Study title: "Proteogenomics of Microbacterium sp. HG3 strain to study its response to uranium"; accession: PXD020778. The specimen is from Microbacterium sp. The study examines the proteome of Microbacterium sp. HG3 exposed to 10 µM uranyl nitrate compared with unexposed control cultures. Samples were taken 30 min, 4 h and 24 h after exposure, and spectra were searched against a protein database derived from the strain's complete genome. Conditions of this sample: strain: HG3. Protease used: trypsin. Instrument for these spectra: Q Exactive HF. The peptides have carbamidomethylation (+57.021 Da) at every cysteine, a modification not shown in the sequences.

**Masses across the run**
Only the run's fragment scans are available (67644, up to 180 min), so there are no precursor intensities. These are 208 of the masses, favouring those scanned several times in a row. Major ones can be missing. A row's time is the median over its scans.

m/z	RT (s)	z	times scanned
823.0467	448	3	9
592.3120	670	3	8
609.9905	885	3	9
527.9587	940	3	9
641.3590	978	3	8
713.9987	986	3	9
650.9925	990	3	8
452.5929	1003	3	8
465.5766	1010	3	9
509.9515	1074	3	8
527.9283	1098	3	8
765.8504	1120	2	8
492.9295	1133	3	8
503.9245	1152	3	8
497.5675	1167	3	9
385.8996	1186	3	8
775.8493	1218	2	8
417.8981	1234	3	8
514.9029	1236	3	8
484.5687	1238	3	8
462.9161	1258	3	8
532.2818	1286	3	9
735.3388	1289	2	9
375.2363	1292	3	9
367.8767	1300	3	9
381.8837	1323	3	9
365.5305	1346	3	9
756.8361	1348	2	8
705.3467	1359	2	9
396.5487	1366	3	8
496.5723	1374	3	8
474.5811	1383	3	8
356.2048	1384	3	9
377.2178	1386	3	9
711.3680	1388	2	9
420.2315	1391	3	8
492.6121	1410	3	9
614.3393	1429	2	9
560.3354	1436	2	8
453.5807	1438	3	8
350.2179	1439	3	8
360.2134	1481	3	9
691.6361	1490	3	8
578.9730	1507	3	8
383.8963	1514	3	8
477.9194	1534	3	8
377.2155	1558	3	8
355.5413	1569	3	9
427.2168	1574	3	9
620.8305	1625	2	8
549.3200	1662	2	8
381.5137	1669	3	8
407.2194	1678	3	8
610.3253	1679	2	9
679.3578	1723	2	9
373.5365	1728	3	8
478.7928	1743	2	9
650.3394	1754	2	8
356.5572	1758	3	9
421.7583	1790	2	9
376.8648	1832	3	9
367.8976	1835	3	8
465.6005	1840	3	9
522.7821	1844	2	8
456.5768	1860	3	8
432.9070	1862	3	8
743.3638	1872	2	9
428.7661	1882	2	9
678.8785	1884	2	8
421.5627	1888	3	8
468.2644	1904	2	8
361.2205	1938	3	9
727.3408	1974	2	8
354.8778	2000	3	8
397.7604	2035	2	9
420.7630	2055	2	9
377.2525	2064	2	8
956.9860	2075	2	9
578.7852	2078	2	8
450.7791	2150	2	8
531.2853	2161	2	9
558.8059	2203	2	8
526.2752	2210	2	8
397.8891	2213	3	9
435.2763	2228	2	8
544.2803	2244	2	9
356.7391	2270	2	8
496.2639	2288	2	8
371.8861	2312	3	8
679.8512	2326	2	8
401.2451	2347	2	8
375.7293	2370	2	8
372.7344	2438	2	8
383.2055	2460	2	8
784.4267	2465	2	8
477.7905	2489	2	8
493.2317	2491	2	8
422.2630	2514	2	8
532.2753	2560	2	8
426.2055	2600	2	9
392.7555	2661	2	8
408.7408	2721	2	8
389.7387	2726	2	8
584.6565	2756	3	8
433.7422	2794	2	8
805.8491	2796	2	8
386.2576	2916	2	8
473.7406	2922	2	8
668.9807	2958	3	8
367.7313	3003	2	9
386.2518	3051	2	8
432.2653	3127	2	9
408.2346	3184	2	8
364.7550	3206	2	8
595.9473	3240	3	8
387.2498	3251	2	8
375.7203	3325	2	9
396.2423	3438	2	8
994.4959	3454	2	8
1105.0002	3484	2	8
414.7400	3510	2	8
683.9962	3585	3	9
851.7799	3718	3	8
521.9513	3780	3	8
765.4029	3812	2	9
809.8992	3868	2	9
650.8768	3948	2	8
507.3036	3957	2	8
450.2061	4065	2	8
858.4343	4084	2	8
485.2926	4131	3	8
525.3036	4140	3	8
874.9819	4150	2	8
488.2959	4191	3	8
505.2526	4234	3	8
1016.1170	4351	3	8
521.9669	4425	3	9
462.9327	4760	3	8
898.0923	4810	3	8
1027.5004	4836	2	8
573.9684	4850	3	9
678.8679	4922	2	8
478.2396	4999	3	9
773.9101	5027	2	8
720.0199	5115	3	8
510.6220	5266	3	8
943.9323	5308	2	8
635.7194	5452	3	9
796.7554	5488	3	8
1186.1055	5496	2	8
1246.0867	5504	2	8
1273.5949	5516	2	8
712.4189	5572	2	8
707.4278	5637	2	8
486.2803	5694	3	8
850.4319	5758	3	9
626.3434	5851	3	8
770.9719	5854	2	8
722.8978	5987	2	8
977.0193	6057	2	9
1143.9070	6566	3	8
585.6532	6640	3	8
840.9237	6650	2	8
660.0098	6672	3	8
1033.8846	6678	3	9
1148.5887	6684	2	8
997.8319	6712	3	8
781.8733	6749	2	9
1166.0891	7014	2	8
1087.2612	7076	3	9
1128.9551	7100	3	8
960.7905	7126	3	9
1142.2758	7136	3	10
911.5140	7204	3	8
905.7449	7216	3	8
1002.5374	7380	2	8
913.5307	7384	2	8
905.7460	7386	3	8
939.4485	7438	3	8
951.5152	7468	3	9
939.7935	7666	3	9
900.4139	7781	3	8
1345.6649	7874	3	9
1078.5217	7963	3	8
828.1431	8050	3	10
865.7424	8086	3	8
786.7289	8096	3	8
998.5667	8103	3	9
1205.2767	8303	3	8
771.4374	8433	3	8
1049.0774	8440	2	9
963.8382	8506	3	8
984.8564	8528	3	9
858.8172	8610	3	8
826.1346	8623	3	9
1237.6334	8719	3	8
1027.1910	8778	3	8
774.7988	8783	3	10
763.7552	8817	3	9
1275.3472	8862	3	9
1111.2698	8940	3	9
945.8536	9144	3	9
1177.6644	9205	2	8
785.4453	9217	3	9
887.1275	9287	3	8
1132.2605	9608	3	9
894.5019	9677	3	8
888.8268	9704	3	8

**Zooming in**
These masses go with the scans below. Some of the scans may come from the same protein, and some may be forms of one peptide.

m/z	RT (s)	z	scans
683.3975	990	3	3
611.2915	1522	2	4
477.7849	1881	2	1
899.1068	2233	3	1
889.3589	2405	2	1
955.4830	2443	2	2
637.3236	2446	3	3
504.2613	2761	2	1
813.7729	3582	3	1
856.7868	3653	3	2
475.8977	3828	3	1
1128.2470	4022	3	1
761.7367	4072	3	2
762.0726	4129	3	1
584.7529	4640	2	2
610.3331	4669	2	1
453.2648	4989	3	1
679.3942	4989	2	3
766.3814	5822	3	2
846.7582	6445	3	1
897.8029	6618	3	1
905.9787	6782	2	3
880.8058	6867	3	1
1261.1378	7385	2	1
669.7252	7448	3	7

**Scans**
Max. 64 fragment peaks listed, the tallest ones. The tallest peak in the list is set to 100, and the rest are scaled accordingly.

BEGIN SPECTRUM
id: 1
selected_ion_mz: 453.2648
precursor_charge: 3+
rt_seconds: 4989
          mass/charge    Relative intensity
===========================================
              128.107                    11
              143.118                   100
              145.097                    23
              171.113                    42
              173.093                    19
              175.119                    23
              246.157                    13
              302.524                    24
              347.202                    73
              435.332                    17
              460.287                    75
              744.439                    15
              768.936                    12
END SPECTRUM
Peak labels:
175.119 y(1) +R
246.157 y(2) +A
347.202 y(3) +T
460.287 y(4) +L
744.439 y(7) +GNL
171.113 b(2) +GL
143.118 a(2)
145.097 int. TA-CO
173.093 int. TA
First choice: GLTAASLGNLLTAR
Confidence: 90%
Protein: CTP synthase (pyrG, A0AAD3X5P0, Microbacterium maritypicum)

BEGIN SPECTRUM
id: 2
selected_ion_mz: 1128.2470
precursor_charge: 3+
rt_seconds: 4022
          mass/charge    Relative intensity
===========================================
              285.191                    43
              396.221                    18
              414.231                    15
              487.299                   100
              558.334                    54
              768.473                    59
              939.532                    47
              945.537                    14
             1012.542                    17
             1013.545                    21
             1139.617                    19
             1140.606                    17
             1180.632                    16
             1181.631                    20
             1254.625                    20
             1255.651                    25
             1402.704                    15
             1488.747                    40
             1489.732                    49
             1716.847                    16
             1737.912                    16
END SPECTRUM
Peak labels:
487.299 y(4)
558.334 y(5) +A
768.473 y(7) +PI
939.532 y(9) +GN
1139.617 y(11) +AE
1488.747 y(14) +SFD
396.221 int. NPIA
First choice: ASGLSVEDVRPAPGPAYAGVSFDAEGNPIAPSKR
Confidence: 60%

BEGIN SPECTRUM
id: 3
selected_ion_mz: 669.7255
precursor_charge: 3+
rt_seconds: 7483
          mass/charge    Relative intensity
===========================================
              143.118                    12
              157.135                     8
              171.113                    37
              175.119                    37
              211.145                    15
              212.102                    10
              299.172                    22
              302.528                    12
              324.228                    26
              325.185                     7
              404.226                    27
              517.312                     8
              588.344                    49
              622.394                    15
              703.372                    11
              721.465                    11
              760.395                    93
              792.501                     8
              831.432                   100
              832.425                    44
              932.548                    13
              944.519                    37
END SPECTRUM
Peak labels:
175.119 y(1) +R
404.226 y(3) +TQ
517.312 y(4) +L
588.344 y(5) +A
703.372 y(6) +D
760.395 y(7) +G
831.432 y(8) +A
944.519 y(9) +I
171.113 b(2) +VA
299.172 b(3) +Q
622.394 b(6) +PLI
721.465 b(7) +V
792.501 b(8) +A
932.548 b(10)-H2O
143.118 a(2)
211.145 int. PL
324.228 int. PLI
First choice: VAQPLIVAASLIAGDALTQR
Confidence: 99%

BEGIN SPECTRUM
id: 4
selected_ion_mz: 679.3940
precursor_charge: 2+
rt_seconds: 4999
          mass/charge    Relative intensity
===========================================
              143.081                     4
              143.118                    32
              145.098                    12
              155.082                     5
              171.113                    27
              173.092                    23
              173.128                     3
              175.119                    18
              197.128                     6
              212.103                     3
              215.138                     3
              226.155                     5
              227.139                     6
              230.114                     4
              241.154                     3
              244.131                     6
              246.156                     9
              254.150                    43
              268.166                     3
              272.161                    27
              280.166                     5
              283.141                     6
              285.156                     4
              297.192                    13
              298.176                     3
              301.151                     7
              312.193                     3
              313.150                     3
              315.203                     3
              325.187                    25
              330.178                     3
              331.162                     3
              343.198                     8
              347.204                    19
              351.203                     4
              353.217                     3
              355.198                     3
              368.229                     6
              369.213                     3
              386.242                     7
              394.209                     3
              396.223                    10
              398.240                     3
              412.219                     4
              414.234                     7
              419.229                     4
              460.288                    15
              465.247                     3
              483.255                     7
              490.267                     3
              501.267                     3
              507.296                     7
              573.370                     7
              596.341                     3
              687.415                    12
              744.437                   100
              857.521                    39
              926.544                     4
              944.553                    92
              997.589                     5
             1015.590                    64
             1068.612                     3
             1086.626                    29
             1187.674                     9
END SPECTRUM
Same neutral mass as scan 1, in a different charge state and at about the same time. Shared peaks include that scan's b(2), y(1), y(2), y(3), y(4) and y(7).
Peak labels:
175.119 y(1) +R
246.156 y(2) +A
347.204 y(3) +T
460.288 y(4) +L
573.370 y(5) +L
687.415 y(6) +N
744.437 y(7) +G
857.521 y(8) +L
944.553 y(9) +S
1015.590 y(10) +A
1086.626 y(11) +A
1187.674 y(12) +T
171.113 b(2) +GL
272.161 b(3) +T
343.198 b(4) +A
414.234 b(5) +A
501.267 b(6) +S
330.178 y(3)-NH3
926.544 y(9)-H2O
1068.612 y(11)-H2O
254.150 b(3)-H2O
325.187 b(4)-H2O
396.223 b(5)-H2O
483.255 b(6)-H2O
596.341 b(7)-H2O
143.118 a(2)
315.203 a(4)
386.242 a(5)
143.081 int. AA
145.098 int. TA-CO
155.082 int. TA-H2O
173.092 int. TA
197.128 int. LT-H2O
212.103 int. AAS-H2O
215.138 int. LT
230.114 int. AAS
244.131 int. TAA
285.156 int. LGN
331.162 int. TAAS
398.240 int. LGNL
First choice: GLTAASLGNLLTAR
Confidence: 99%
Protein: CTP synthase (pyrG, A0AAD3X5P0, Microbacterium maritypicum)

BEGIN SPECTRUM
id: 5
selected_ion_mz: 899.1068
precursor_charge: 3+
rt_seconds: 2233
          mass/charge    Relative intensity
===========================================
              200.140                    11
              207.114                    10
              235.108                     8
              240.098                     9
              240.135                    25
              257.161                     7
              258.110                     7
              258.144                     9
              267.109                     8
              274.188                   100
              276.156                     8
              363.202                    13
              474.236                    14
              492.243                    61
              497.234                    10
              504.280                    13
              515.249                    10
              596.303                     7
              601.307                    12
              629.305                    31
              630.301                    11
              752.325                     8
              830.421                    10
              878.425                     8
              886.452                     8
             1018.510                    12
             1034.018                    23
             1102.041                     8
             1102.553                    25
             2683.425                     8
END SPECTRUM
Peak labels:
274.188 y(2) +VR
504.280 y(4) +TE
878.425 y(8)
1102.041 y(20)^2
235.108 b(2) +YA
363.202 b(3) +K
492.243 b(4) +E
629.305 b(5) +H
257.161 y(2)-NH3
474.236 b(4)-H2O
207.114 a(2)
601.307 a(5)
200.140 int. AK
240.135 int. KE-H2O
258.144 int. KE
267.109 int. EH
First choice: YAKEHGFSDAQLAELRGTSETEVR via the M+1 peak
Confidence: 70%
Alternatives: YAKEHGFSDAQ[+0.9840]LAELRGTSETEVR 15%

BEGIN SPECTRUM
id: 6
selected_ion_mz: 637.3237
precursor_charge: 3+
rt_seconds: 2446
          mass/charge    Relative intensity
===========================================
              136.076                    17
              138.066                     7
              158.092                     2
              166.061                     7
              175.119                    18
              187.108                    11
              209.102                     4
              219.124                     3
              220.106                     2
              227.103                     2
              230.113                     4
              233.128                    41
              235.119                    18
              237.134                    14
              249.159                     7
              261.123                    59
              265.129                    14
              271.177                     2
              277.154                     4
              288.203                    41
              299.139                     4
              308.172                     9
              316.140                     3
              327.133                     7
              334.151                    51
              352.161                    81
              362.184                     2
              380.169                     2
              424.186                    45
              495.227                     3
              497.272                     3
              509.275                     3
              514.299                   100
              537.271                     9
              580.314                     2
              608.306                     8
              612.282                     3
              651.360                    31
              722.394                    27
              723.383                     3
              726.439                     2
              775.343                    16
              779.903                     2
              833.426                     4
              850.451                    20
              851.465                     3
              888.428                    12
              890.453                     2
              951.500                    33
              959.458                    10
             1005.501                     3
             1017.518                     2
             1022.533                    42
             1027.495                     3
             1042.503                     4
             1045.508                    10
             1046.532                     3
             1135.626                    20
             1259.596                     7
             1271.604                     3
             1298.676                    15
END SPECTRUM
Peak labels:
175.119 y(1) +R
288.203 y(2) +L
514.299 y(4) +PE
651.360 y(5) +H
722.394 y(6) +A
850.451 y(7) +Q
951.500 y(8) +T
1022.533 y(9) +A
1135.626 y(10) +I
1298.676 y(11) +Y
779.903 y(13)^2 +PY
352.161 b(3) +DVH
612.282 b(5) +PY
775.343 b(6) +Y
888.428 b(7) +I
959.458 b(8) +A
1259.596 b(11) +TQA
158.092 y(1)-NH3
271.177 y(2)-NH3
497.272 y(4)-NH3
833.426 y(7)-NH3
1005.501 y(9)-NH3
334.151 b(3)-H2O
1042.503 b(9)-H2O
187.108 a(2)
209.102 int. AH
227.103 int. PE
230.113 int. TQ
233.128 int. PY-CO
235.119 int. HP
237.134 int. VH
249.159 int. YI-CO
261.123 int. PY
277.154 int. YI
299.139 int. YY-CO
327.133 int. YY
424.186 int. PYY
537.271 int. PYYI
608.306 int. PYYIA
136.076 imm Y
First choice: DVHPYYIATQAHPELR
Confidence: 99%
Protein: CTP synthase (pyrG, A0AAD3X5P0, Microbacterium maritypicum)

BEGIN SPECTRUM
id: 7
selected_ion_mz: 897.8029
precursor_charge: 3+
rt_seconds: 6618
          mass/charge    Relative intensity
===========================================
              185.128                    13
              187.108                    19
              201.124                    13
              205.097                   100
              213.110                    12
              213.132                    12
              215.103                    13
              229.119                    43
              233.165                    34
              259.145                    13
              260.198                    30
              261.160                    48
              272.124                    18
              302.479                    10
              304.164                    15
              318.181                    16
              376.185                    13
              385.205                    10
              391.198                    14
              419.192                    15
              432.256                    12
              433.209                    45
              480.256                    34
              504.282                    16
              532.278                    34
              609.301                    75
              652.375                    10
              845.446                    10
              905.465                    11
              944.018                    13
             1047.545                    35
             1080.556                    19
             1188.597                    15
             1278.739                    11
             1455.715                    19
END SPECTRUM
Peak labels:
480.256 y(4)
609.301 y(5) +E
1047.545 y(9)
1080.556 y(20)^2
205.097 b(2) +GF
318.181 b(3) +I
433.209 b(4) +D
532.278 b(5) +V
1455.715 y(13)-NH3
504.282 a(5)
187.108 int. VS
201.124 int. SL
215.103 int. DV
229.119 int. ID
233.165 int. FI-CO
261.160 int. FI
376.185 int. FID
First choice: GFIDVSSVSLTLPDGRPLLDEASFR
Confidence: 90%

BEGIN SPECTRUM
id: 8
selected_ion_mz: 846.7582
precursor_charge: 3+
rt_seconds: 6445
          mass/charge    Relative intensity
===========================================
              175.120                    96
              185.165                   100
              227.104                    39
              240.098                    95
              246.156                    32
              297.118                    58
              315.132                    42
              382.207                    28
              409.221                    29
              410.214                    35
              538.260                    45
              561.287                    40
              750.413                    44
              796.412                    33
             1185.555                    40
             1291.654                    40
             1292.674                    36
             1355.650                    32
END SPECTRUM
Peak labels:
175.120 y(1) +R
246.156 y(2) +A
409.221 y(3) +Y
538.260 y(4) +E
750.413 y(6) +VI
1185.555 y(9) +QCM[+15.9949]
1355.650 y(11) +GL
315.132 b(3) +EQG
796.412 b(8)
1291.654 y(11)-CH4SO
240.098 b(2)-H2O
297.118 b(3)-H2O
First choice: EQGIPTLGLCLGLQCM[+15.9949]VIEYAR via the M+1 peak
Confidence: 60%
Alternatives: EQGIPTLGICLGLQCM[+15.9949]VIEYAR via the M+1 peak 30%
Protein: CTP synthase (pyrG, A0AAD3X5P0, Microbacterium maritypicum)

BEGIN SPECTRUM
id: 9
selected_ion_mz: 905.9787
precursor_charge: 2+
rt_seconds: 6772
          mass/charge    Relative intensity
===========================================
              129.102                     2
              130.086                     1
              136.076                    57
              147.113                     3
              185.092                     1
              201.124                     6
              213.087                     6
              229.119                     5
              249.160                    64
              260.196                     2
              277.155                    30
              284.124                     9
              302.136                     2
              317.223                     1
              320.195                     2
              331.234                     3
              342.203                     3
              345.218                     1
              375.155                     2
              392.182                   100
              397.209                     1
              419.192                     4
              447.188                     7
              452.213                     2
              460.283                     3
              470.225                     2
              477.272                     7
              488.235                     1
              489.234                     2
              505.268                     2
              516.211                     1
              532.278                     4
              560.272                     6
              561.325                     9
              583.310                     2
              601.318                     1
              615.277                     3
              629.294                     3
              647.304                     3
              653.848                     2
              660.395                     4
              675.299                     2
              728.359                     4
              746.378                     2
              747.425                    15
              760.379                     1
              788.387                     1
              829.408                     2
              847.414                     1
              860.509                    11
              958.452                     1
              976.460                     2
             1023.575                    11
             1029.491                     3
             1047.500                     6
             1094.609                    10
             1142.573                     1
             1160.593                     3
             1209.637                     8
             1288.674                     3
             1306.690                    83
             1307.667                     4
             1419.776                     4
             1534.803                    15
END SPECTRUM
Peak labels:
147.113 y(1) +K
260.196 y(2) +I
331.234 y(3) +A
561.325 y(5) +TE
660.395 y(6) +V
747.425 y(7) +S
860.509 y(8) +L
1023.575 y(9) +Y
1094.609 y(10) +A
1209.637 y(11) +D
1306.690 y(12) +P
653.848 y(12)^2
1419.776 y(13) +L
1534.803 y(14) +D
277.155 b(2) +YI
392.182 b(3) +D
505.268 b(4) +L
788.387 b(7) +PDA
129.102 y(1)-H2O
130.086 y(1)-NH3
1288.674 y(12)-H2O
249.160 a(2)
477.272 a(4)
185.092 int. PD-CO
201.124 int. LS
213.087 int. PD
229.119 int. ID
284.124 int. PDA
302.136 int. TEA
342.203 int. IDL
397.209 int. LPDA
447.188 int. PDAY
560.272 int. PDAYL
647.304 int. PDAYLS
136.076 imm Y
First choice: YIDLPDAYLSVTEAIK
Confidence: 50%
Alternatives: YIDLPDAYLSVTEALK 50%
Protein: CTP synthase (pyrG, A0AAD3X5P0, Microbacterium maritypicum)

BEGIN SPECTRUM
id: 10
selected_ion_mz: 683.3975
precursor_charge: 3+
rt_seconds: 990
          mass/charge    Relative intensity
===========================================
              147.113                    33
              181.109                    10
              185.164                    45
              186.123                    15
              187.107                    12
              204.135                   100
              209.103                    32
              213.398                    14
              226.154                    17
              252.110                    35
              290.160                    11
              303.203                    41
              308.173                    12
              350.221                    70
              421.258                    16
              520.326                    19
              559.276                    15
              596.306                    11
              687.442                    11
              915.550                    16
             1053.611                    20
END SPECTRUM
Peak labels:
147.113 y(1) +K
204.135 y(2) +G
303.203 y(3) +V
687.442 y(7)
915.550 y(9) +EV
350.221 b(3) +VLH
421.258 b(4) +A
520.326 b(5) +V
186.123 y(2)-H2O
187.107 y(2)-NH3
185.164 a(2)
181.109 int. HA-CO
209.103 int. HA
226.154 int. PK
252.110 int. HN
308.173 int. HAV
First choice: VLHAVHNPKHEVTIGLVGK
Confidence: 90%
Protein: CTP synthase (pyrG, A0AAD3X5P0, Microbacterium maritypicum)

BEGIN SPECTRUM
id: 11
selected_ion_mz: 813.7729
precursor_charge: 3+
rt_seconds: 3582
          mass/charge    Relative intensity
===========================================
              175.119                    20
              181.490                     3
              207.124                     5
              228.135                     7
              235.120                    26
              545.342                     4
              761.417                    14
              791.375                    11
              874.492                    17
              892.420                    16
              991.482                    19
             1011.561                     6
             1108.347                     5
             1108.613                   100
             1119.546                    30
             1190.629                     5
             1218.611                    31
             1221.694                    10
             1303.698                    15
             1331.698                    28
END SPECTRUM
Peak labels:
175.119 y(1) +R
545.342 y(4) +EIK
761.417 y(6) +TD
1011.561 y(8) +HI
1108.613 y(9) +P
1221.694 y(10) +I
791.375 b(7)
892.420 b(8) +T
991.482 b(9) +V
1119.546 b(10) +Q
1218.611 b(11) +V
1331.698 b(12) +I
1303.698 a(12)
207.124 int. PH-CO
228.135 int. VQ
235.120 int. PH
First choice: RGEYLGDTVQVIPHITDEIKR
Confidence: 99%
Protein: CTP synthase (pyrG, A0AAD3X5P0, Microbacterium maritypicum)

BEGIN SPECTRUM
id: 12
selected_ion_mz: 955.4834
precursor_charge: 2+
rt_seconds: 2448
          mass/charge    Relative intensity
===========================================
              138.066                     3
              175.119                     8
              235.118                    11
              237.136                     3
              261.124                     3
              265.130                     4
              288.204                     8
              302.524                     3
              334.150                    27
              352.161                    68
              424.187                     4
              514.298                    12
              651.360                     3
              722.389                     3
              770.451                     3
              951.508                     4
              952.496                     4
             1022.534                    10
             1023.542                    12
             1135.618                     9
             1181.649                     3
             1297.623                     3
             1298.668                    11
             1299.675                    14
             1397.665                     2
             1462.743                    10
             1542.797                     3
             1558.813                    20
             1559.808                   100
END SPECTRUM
The same neutral mass as scan 6, in a different charge state and at about the same time. Recurring here: scan 6's y(2), y(4), y(5), y(6), y(8), y(9), y(10) and y(11).
Peak labels:
175.119 y(1) +R
288.204 y(2) +L
514.298 y(4) +PE
651.360 y(5) +H
722.389 y(6) +A
951.508 y(8) +TQ
1022.534 y(9) +A
1135.618 y(10) +I
1298.668 y(11) +Y
1558.813 y(13) +PY
352.161 b(3) +DVH
334.150 b(3)-H2O
235.118 int. HP
237.136 int. VH
261.124 int. PY
424.187 int. PYY
1023.542 y(9) 13C
1299.675 y(11) 13C
First choice: DVHPYYIATQAHPELR
Confidence: 99%
Protein: CTP synthase (pyrG, A0AAD3X5P0, Microbacterium maritypicum)

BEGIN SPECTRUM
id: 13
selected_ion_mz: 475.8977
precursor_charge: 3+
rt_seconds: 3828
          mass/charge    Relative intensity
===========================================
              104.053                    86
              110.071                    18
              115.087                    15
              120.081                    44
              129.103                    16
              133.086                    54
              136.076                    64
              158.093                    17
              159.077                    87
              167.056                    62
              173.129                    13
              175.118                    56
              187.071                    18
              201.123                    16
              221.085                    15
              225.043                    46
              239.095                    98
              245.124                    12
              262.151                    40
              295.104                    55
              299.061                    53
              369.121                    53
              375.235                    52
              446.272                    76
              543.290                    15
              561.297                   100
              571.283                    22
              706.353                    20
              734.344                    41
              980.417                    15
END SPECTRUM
Peak labels:
175.118 y(1) +R
262.151 y(2) +S
375.235 y(3) +L
446.272 y(4) +A
561.297 y(5) +D
187.071 b(2) +DA
571.283 b(5) +VRE
734.344 b(6) +Y
980.417 b(8) +MD
158.093 y(1)-NH3
245.124 y(2)-NH3
543.290 y(5)-H2O
159.077 a(2)
706.353 a(6)
173.129 int. LS-CO
201.123 int. LS
104.053 imm M
136.076 imm Y
First choice: DAVREYMDALSR
Confidence: 99%
Protein: DUF4143 domain-containing protein (PWF71_00965, A0AAJ5VBN4, Microbacterium maritypicum)

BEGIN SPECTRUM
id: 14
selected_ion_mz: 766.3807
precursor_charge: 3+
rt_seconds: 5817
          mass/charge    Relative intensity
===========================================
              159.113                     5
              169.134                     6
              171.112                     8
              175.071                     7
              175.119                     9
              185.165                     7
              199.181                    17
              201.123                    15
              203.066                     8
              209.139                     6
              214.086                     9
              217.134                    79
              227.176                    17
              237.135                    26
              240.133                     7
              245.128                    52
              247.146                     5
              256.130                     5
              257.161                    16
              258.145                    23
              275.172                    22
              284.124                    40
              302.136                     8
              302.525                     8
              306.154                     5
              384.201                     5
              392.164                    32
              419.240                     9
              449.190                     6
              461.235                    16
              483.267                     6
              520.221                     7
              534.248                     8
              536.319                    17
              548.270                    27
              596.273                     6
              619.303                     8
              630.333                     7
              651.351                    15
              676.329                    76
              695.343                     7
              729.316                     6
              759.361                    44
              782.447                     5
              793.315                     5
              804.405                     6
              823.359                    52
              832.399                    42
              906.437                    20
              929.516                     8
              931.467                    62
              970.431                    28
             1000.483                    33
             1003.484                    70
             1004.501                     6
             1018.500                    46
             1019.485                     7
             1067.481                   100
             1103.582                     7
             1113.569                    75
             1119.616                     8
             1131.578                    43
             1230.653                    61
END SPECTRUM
Peak labels:
275.172 y(2) +QK
461.235 y(4) +GE
548.270 y(5) +S
619.303 y(6) +A
676.329 y(7) +G
823.359 y(8) +M[+15.9949]
970.431 y(9) +F
1067.481 y(10) +P
534.248 y(10)^2
203.066 b(2) +DS
302.136 b(3) +V
596.273 b(5) +FF
695.343 b(6) +V
832.399 b(7) +H
931.467 b(8) +V
1018.500 b(9) +S
1131.578 b(10) +L
1230.653 b(11) +V
257.161 y(2)-H2O
258.145 y(2)-NH3
759.361 y(8)-CH4SO
906.437 y(9)-CH4SO
1003.484 y(10)-CH4SO
284.124 b(3)-H2O
1000.483 b(9)-H2O
1113.569 b(10)-H2O
175.071 a(2)
804.405 a(7)
1103.582 a(10)
201.123 int. SL
209.139 int. VH-CO
217.134 int. PF-CO
237.135 int. VH
245.128 int. PF
247.146 int. VF
384.201 int. FVH
392.164 int. PFM[+15.9949]
520.221 int. PFM[+15.9949]GA
First choice: DSVFFVHVSLVPFM[+15.9949]GASGEQK
Confidence: 99%
Protein: CTP synthase (pyrG, A0AAD3X5P0, Microbacterium maritypicum)

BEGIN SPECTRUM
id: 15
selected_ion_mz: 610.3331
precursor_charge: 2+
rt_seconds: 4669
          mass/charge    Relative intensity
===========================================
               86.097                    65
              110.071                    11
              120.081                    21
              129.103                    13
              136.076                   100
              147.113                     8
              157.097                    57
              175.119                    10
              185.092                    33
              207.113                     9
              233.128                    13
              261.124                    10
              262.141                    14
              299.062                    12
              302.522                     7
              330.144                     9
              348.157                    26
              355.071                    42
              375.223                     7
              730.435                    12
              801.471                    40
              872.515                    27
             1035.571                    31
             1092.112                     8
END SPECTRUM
Peak labels:
147.113 y(1) +K
262.141 y(2) +D
375.223 y(3) +L
730.435 y(6) +LEL
801.471 y(7) +A
872.515 y(8) +A
1035.571 y(9) +Y
185.092 b(2) +SP
348.157 b(3) +Y
129.103 y(1)-H2O
330.144 b(3)-H2O
157.097 a(2)
233.128 int. PY-CO
261.124 int. PY
86.097 imm L/I
136.076 imm Y
First choice: SPYAALELLDK
Confidence: 99%

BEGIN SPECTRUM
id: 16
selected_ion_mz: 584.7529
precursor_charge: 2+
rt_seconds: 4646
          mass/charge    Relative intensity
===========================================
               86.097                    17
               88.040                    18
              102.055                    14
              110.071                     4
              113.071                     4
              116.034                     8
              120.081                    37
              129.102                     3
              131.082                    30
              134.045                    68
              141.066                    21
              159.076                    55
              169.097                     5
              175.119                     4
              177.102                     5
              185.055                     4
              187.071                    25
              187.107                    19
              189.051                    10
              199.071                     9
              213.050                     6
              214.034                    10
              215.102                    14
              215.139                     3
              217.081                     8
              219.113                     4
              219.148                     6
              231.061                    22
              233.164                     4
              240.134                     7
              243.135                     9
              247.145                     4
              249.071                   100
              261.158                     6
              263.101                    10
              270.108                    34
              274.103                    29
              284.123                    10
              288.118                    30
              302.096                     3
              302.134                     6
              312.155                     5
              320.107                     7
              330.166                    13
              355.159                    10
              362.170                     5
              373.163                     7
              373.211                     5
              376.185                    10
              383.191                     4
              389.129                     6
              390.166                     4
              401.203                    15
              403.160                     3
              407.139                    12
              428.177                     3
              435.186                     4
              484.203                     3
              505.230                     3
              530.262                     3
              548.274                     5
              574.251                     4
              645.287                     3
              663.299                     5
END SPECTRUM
Peak labels:
134.045 y(1) +D
249.071 y(2) +D
320.107 y(3) +A
407.139 y(4) +S
159.076 b(2) +AS
288.118 b(3) +E
401.203 b(4) +L
548.274 b(5) +F
663.299 b(6) +D
116.034 y(1)-H2O
231.061 y(2)-H2O
302.096 y(3)-H2O
389.129 y(4)-H2O
141.066 b(2)-H2O
270.108 b(3)-H2O
383.191 b(4)-H2O
530.262 b(5)-H2O
645.287 b(6)-H2O
131.082 a(2)
373.211 a(4)
169.097 int. VS-H2O
187.071 int. AD
187.107 int. VS
199.071 int. SE-H2O
215.102 int. DV
215.139 int. EL-CO
217.081 int. SE
233.164 int. LF-CO
243.135 int. EL
261.158 int. LF
263.101 int. FD
274.103 int. SAD
284.123 int. DVS-H2O
302.134 int. DVS
312.155 int. SEL-H2O
330.166 int. SEL
362.170 int. FDV
376.185 int. LFD
505.230 int. ELFD
86.097 imm L/I
88.040 imm D
102.055 imm E
120.081 imm F
First choice: ASELFDVSADD
Confidence: 99%
Protein: CTP synthase (pyrG, A0AAD3X5P0, Microbacterium maritypicum)

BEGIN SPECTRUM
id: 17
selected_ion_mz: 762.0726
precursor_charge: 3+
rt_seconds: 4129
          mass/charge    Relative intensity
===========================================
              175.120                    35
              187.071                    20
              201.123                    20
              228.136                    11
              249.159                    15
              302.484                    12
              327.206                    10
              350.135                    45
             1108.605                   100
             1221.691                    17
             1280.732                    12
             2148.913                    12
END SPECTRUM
Peak labels:
175.120 y(1) +R
1108.605 y(9)
1221.691 y(10) +I
187.071 b(2) +GE
350.135 b(3) +Y
201.123 int. TV
228.136 int. VQ
First choice: GEYLGDTVQVIPHITDEIKR via the M+1 peak
Confidence: 90%
Protein: CTP synthase (pyrG, A0AAD3X5P0, Microbacterium maritypicum)

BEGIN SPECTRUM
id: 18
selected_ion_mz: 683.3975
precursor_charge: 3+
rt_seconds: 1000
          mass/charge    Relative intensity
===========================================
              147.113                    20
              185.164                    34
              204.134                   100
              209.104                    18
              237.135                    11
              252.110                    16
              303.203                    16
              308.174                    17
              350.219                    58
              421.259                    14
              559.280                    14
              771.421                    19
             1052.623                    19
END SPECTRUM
The same precursor as scan 10 and at about the same time. The peaks in common include scan 10's b(3), b(4), y(1), y(2) and y(3).
Peak labels:
147.113 y(1) +K
204.134 y(2) +G
303.203 y(3) +V
1052.623 y(10)
350.219 b(3) +VLH
421.259 b(4) +A
771.421 b(7) +VHN
185.164 a(2)
209.104 int. HA
237.135 int. VH
252.110 int. HN
308.174 int. HAV
First choice: VLHAVHNPKHEVTIGLVGK
Confidence: 90%
Protein: CTP synthase (pyrG, A0AAD3X5P0, Microbacterium maritypicum)

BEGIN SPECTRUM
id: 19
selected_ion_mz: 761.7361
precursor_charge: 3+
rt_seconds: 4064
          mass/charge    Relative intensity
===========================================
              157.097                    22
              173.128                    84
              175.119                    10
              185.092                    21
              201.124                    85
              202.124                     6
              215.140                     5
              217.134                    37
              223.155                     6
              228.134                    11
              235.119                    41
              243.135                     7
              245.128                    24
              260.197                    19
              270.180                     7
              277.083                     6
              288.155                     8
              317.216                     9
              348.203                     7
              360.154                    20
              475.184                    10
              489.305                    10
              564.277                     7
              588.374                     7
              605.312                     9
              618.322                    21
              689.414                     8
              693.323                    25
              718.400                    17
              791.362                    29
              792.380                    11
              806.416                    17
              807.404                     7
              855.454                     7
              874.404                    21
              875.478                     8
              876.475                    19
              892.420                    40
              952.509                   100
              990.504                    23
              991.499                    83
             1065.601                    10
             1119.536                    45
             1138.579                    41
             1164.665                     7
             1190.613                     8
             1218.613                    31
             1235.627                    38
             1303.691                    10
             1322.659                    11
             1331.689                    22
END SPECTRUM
Against scan 11, the neutral mass is about 156.11 Da lighter. The peaks in common include that scan's b(7), b(8), b(9), b(10), b(11) and b(12). Shifted by that mass: that scan's y(6) to 605.312 (y(5) here), y(8) to 855.454 (y(7) here), y(9) to 952.509 (y(8) here), y(10) to 1065.601 (y(9) here).
Peak labels:
260.197 y(2) +IK
605.312 y(5) +TDE
718.400 y(6) +I
855.454 y(7) +H
952.509 y(8) +P
1065.601 y(9) +I
1164.665 y(10) +V
791.362 b(7)
892.420 b(8) +T
991.499 b(9) +V
1119.536 b(10) +Q
1218.613 b(11) +V
1331.689 b(12) +I
874.404 b(8)-H2O
1190.613 a(11)
348.203 int. IPH
564.277 int. PHITD
693.323 int. PHITDE
First choice: RGEYLGDTVQVIPHITDEIK
Confidence: 99%
Protein: CTP synthase (pyrG, A0AAD3X5P0, Microbacterium maritypicum)

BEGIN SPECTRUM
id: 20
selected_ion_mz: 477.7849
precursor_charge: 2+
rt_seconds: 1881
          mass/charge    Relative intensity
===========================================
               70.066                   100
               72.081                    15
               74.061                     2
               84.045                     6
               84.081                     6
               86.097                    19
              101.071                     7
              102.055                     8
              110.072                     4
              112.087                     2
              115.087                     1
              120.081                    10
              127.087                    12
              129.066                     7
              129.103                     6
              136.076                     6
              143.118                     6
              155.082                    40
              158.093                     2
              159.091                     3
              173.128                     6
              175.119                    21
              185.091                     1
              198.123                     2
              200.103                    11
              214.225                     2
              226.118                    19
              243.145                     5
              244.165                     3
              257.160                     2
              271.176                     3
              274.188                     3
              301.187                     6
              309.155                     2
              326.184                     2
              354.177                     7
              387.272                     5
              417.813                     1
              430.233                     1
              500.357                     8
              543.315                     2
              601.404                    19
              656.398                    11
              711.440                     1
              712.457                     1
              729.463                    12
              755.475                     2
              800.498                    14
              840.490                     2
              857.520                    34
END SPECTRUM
Peak labels:
244.165 y(2) +PK
301.187 y(3) +G
430.233 y(4) +E
543.315 y(5) +I
656.398 y(6) +L
129.066 b(2) +AG
200.103 b(3) +A
129.103 y(1)-H2O
101.071 a(2)
70.066 imm P
72.081 imm V
84.045 imm E-H2O
84.081 imm K-NH3
86.097 imm L/I
102.055 imm E
First choice: AGAVLIEGPK
Confidence: 99%
Protein: DUF4143 domain-containing protein (PWF71_00965, A0AAJ5VBN4, Microbacterium maritypicum)

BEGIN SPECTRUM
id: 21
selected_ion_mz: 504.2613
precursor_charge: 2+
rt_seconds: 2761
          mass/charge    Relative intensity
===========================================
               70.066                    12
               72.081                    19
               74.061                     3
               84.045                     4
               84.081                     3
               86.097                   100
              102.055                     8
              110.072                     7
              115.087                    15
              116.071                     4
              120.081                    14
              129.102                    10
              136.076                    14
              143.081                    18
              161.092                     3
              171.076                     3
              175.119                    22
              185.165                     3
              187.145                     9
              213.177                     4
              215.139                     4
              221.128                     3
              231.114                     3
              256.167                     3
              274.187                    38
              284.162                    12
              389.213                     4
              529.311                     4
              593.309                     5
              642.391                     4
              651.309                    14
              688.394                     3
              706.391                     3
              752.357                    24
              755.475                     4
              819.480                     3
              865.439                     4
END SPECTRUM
Peak labels:
175.119 y(1) +R
274.187 y(2) +V
389.213 y(3) +D
651.309 y(5) +FD
752.357 y(6) +T
865.439 y(7) +L
143.081 b(2) +AA
256.167 b(3) +L
115.087 a(2)
187.145 int. LT-CO
215.139 int. LT
72.081 imm V
74.061 imm T
86.097 imm L/I
120.081 imm F
First choice: AALTFDDVR
Confidence: 99%

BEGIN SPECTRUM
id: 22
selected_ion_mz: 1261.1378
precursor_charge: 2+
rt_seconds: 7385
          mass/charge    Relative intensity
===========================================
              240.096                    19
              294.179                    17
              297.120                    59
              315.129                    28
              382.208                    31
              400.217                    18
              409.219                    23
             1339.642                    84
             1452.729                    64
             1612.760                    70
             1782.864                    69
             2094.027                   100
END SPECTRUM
Peak labels:
409.219 y(3) +YAR
1339.642 y(11)
1452.729 y(12) +L
1612.760 y(13) +C
1782.864 y(15) +GI
315.129 b(3) +EQG
240.096 b(2)-H2O
297.120 b(3)-H2O
First choice: EQGIPTLGICLGLQCMVIEYAR
Confidence: 45%
Alternatives: EQGIPTLGLCLGLQCMVIEYAR 45%
Protein: CTP synthase (pyrG, A0AAD3X5P0, Microbacterium maritypicum)

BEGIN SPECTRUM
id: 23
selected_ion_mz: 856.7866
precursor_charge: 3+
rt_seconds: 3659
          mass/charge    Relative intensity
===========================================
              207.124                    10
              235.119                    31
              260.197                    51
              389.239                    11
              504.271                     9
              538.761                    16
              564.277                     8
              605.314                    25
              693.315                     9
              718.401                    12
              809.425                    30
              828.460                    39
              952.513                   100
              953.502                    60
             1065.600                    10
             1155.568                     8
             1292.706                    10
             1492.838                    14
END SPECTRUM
Relative to scan 19, this peptide measures about 285.15 Da heavier. Recurring here: scan 19's y(2), y(5), y(6), y(8) and y(9).
Peak labels:
260.197 y(2) +IK
389.239 y(3) +E
504.271 y(4) +D
605.314 y(5) +T
718.401 y(6) +I
952.513 y(8) +PH
1065.600 y(9) +I
1492.838 y(13)
538.761 b(9)^2
207.124 int. PH-CO
235.119 int. PH
564.277 int. PHITD
First choice: ERRGEYLGDTVQVIPHITDEIK
Confidence: 90%
Protein: CTP synthase (pyrG, A0AAD3X5P0, Microbacterium maritypicum)

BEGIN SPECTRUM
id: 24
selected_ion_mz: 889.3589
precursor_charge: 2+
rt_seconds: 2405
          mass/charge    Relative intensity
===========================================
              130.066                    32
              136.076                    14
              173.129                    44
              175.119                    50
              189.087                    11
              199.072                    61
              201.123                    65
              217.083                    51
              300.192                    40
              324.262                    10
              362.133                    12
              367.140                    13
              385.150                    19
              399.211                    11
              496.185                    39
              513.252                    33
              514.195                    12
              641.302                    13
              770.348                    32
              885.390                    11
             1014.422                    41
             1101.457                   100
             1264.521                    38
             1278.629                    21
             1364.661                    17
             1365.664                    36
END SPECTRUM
Peak labels:
175.119 y(1) +R
399.211 y(3) +SH
513.252 y(4) +N
770.348 y(6) +EQ
885.390 y(7) +D
1014.422 y(8) +E
1101.457 y(9) +S
1264.521 y(10) +Y
385.150 b(3) +[-17.0265]-QWS
514.195 b(4) +E
367.140 b(3)-H2O
496.185 b(4)-H2O
189.087 int. SE-CO
199.072 int. SE-H2O
217.083 int. SE
136.076 imm Y
First choice: [-17.0265]-QWSEYSEDEQNSHR
Confidence: 99%

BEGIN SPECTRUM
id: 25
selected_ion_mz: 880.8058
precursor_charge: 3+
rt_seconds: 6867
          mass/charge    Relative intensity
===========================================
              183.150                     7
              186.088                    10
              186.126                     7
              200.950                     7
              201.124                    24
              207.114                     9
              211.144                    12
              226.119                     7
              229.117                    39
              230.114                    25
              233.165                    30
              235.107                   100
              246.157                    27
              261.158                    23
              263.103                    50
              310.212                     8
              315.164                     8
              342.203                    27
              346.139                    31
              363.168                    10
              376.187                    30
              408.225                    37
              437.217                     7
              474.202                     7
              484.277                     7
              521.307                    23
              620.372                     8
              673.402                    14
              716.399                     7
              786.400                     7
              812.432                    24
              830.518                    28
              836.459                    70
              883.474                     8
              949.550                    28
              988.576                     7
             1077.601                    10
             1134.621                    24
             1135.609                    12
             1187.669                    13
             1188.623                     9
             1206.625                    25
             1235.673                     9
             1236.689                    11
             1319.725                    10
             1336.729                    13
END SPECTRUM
Peak labels:
246.157 y(2) +AR
673.402 y(6)
836.459 y(7) +Y
949.550 y(8) +I
1077.601 y(9) +Q
1134.621 y(10) +G
1235.673 y(11) +T
1336.729 y(12) +T
261.158 b(2) +FL
376.187 b(3) +D
233.165 a(2)
315.164 int. NVT
342.203 int. LDI
First choice: FLDIELSQAANVTTGQIYSQVIAR via the M+3 peak
Confidence: 85%
Protein: a variant or close relative of CTP synthase (pyrG, A0AAD3X5P0, Microbacterium maritypicum)

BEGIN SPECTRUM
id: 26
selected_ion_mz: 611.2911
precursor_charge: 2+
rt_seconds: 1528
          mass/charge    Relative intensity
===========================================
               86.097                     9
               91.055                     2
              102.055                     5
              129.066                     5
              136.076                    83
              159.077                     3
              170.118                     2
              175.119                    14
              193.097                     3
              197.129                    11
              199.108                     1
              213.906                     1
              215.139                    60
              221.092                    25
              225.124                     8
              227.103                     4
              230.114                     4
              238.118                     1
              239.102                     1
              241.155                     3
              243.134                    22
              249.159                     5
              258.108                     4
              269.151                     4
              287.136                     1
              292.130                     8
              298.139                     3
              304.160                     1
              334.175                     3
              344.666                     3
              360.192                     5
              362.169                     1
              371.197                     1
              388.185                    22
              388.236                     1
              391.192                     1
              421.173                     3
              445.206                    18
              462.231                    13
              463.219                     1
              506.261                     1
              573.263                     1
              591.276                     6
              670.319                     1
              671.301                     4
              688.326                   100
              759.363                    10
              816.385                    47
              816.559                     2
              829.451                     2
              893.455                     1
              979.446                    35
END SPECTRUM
Peak labels:
175.119 y(1) +R
304.160 y(2) +E
391.192 y(3) +S
462.231 y(4) +A
591.276 y(5) +E
688.326 y(6) +P
344.666 y(6)^2
759.363 y(7) +A
816.385 y(8) +G
979.446 y(9) +Y
243.134 b(2) +EL
463.219 b(4) +YG
287.136 y(2)-NH3
573.263 y(5)-H2O
670.319 y(6)-H2O
671.301 y(6)-NH3
225.124 b(2)-H2O
388.185 b(3)-H2O
445.206 b(4)-H2O
102.055 a(1)
215.139 a(2)
129.066 int. GA
159.077 int. AS
193.097 int. YG-CO
199.108 int. PE-CO
221.092 int. YG
227.103 int. PE
292.130 int. YGA
298.139 int. APE
334.175 int. LYG
86.097 imm L/I
136.076 imm Y
First choice: ELYGAPEASER
Confidence: 99%
Protein: CTP synthase (pyrG, A0AAD3X5P0, Microbacterium maritypicum)

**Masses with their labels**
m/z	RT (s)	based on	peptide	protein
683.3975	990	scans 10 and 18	VLHAVHNPKHEVTIGLVGK	pyrG
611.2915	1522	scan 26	ELYGAPEASER	pyrG
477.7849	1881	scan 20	AGAVLIEGPK	DUF4143 domain-containing protein (A0AAJ5VBN4)
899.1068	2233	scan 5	YAKEHGFSDAQLAELRGTSETEVR via the M+1 peak (uncertain)	-
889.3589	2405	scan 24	[-17.0265]-QWSEYSEDEQNSHR	-
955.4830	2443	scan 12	DVHPYYIATQAHPELR	pyrG
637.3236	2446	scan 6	DVHPYYIATQAHPELR	pyrG
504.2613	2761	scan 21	AALTFDDVR	-
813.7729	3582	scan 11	RGEYLGDTVQVIPHITDEIKR	pyrG
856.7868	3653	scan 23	ERRGEYLGDTVQVIPHITDEIK	pyrG
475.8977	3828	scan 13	DAVREYMDALSR	DUF4143 domain-containing protein (A0AAJ5VBN4)
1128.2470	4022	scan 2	ASGLSVEDVRPAPGPAYAGVSFDAEGNPIAPSKR (uncertain)	-
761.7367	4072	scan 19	RGEYLGDTVQVIPHITDEIK	pyrG
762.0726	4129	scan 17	GEYLGDTVQVIPHITDEIKR via the M+1 peak	pyrG
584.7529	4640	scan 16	ASELFDVSADD	pyrG
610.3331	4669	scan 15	SPYAALELLDK	-
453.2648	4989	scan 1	GLTAASLGNLLTAR	pyrG
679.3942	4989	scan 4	GLTAASLGNLLTAR	pyrG
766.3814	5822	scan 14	DSVFFVHVSLVPFM[+15.9949]GASGEQK	pyrG
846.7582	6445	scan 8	EQGIPTLGLCLGLQCM[+15.9949]VIEYAR via the M+1 peak (I or L uncertain)	pyrG
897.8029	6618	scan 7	GFIDVSSVSLTLPDGRPLLDEASFR	-
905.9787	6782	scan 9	YIDLPDAYLSVTEAIK (I or L uncertain)	pyrG
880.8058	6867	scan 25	FLDIELSQAANVTTGQIYSQVIAR via the M+3 peak	a variant or close relative of pyrG
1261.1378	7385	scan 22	EQGIPTLGICLGLQCMVIEYAR (I or L uncertain)	pyrG
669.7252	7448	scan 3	VAQPLIVAASLIAGDALTQR	-

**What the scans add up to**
- Scans 1, 4, 6, 8, 9, 10, 11, 12, 14, 16, 17, 18, 19, 22, 23, 25 and 26: 14 peptides of CTP synthase (pyrG, A0AAD3X5P0, Microbacterium maritypicum) or of its close relatives.
- Scans 13 and 20: 2 peptides of DUF4143 domain-containing protein (PWF71_00965, A0AAJ5VBN4, Microbacterium maritypicum). These scans cover residues 21-30 and 242-253 of its 414 residues.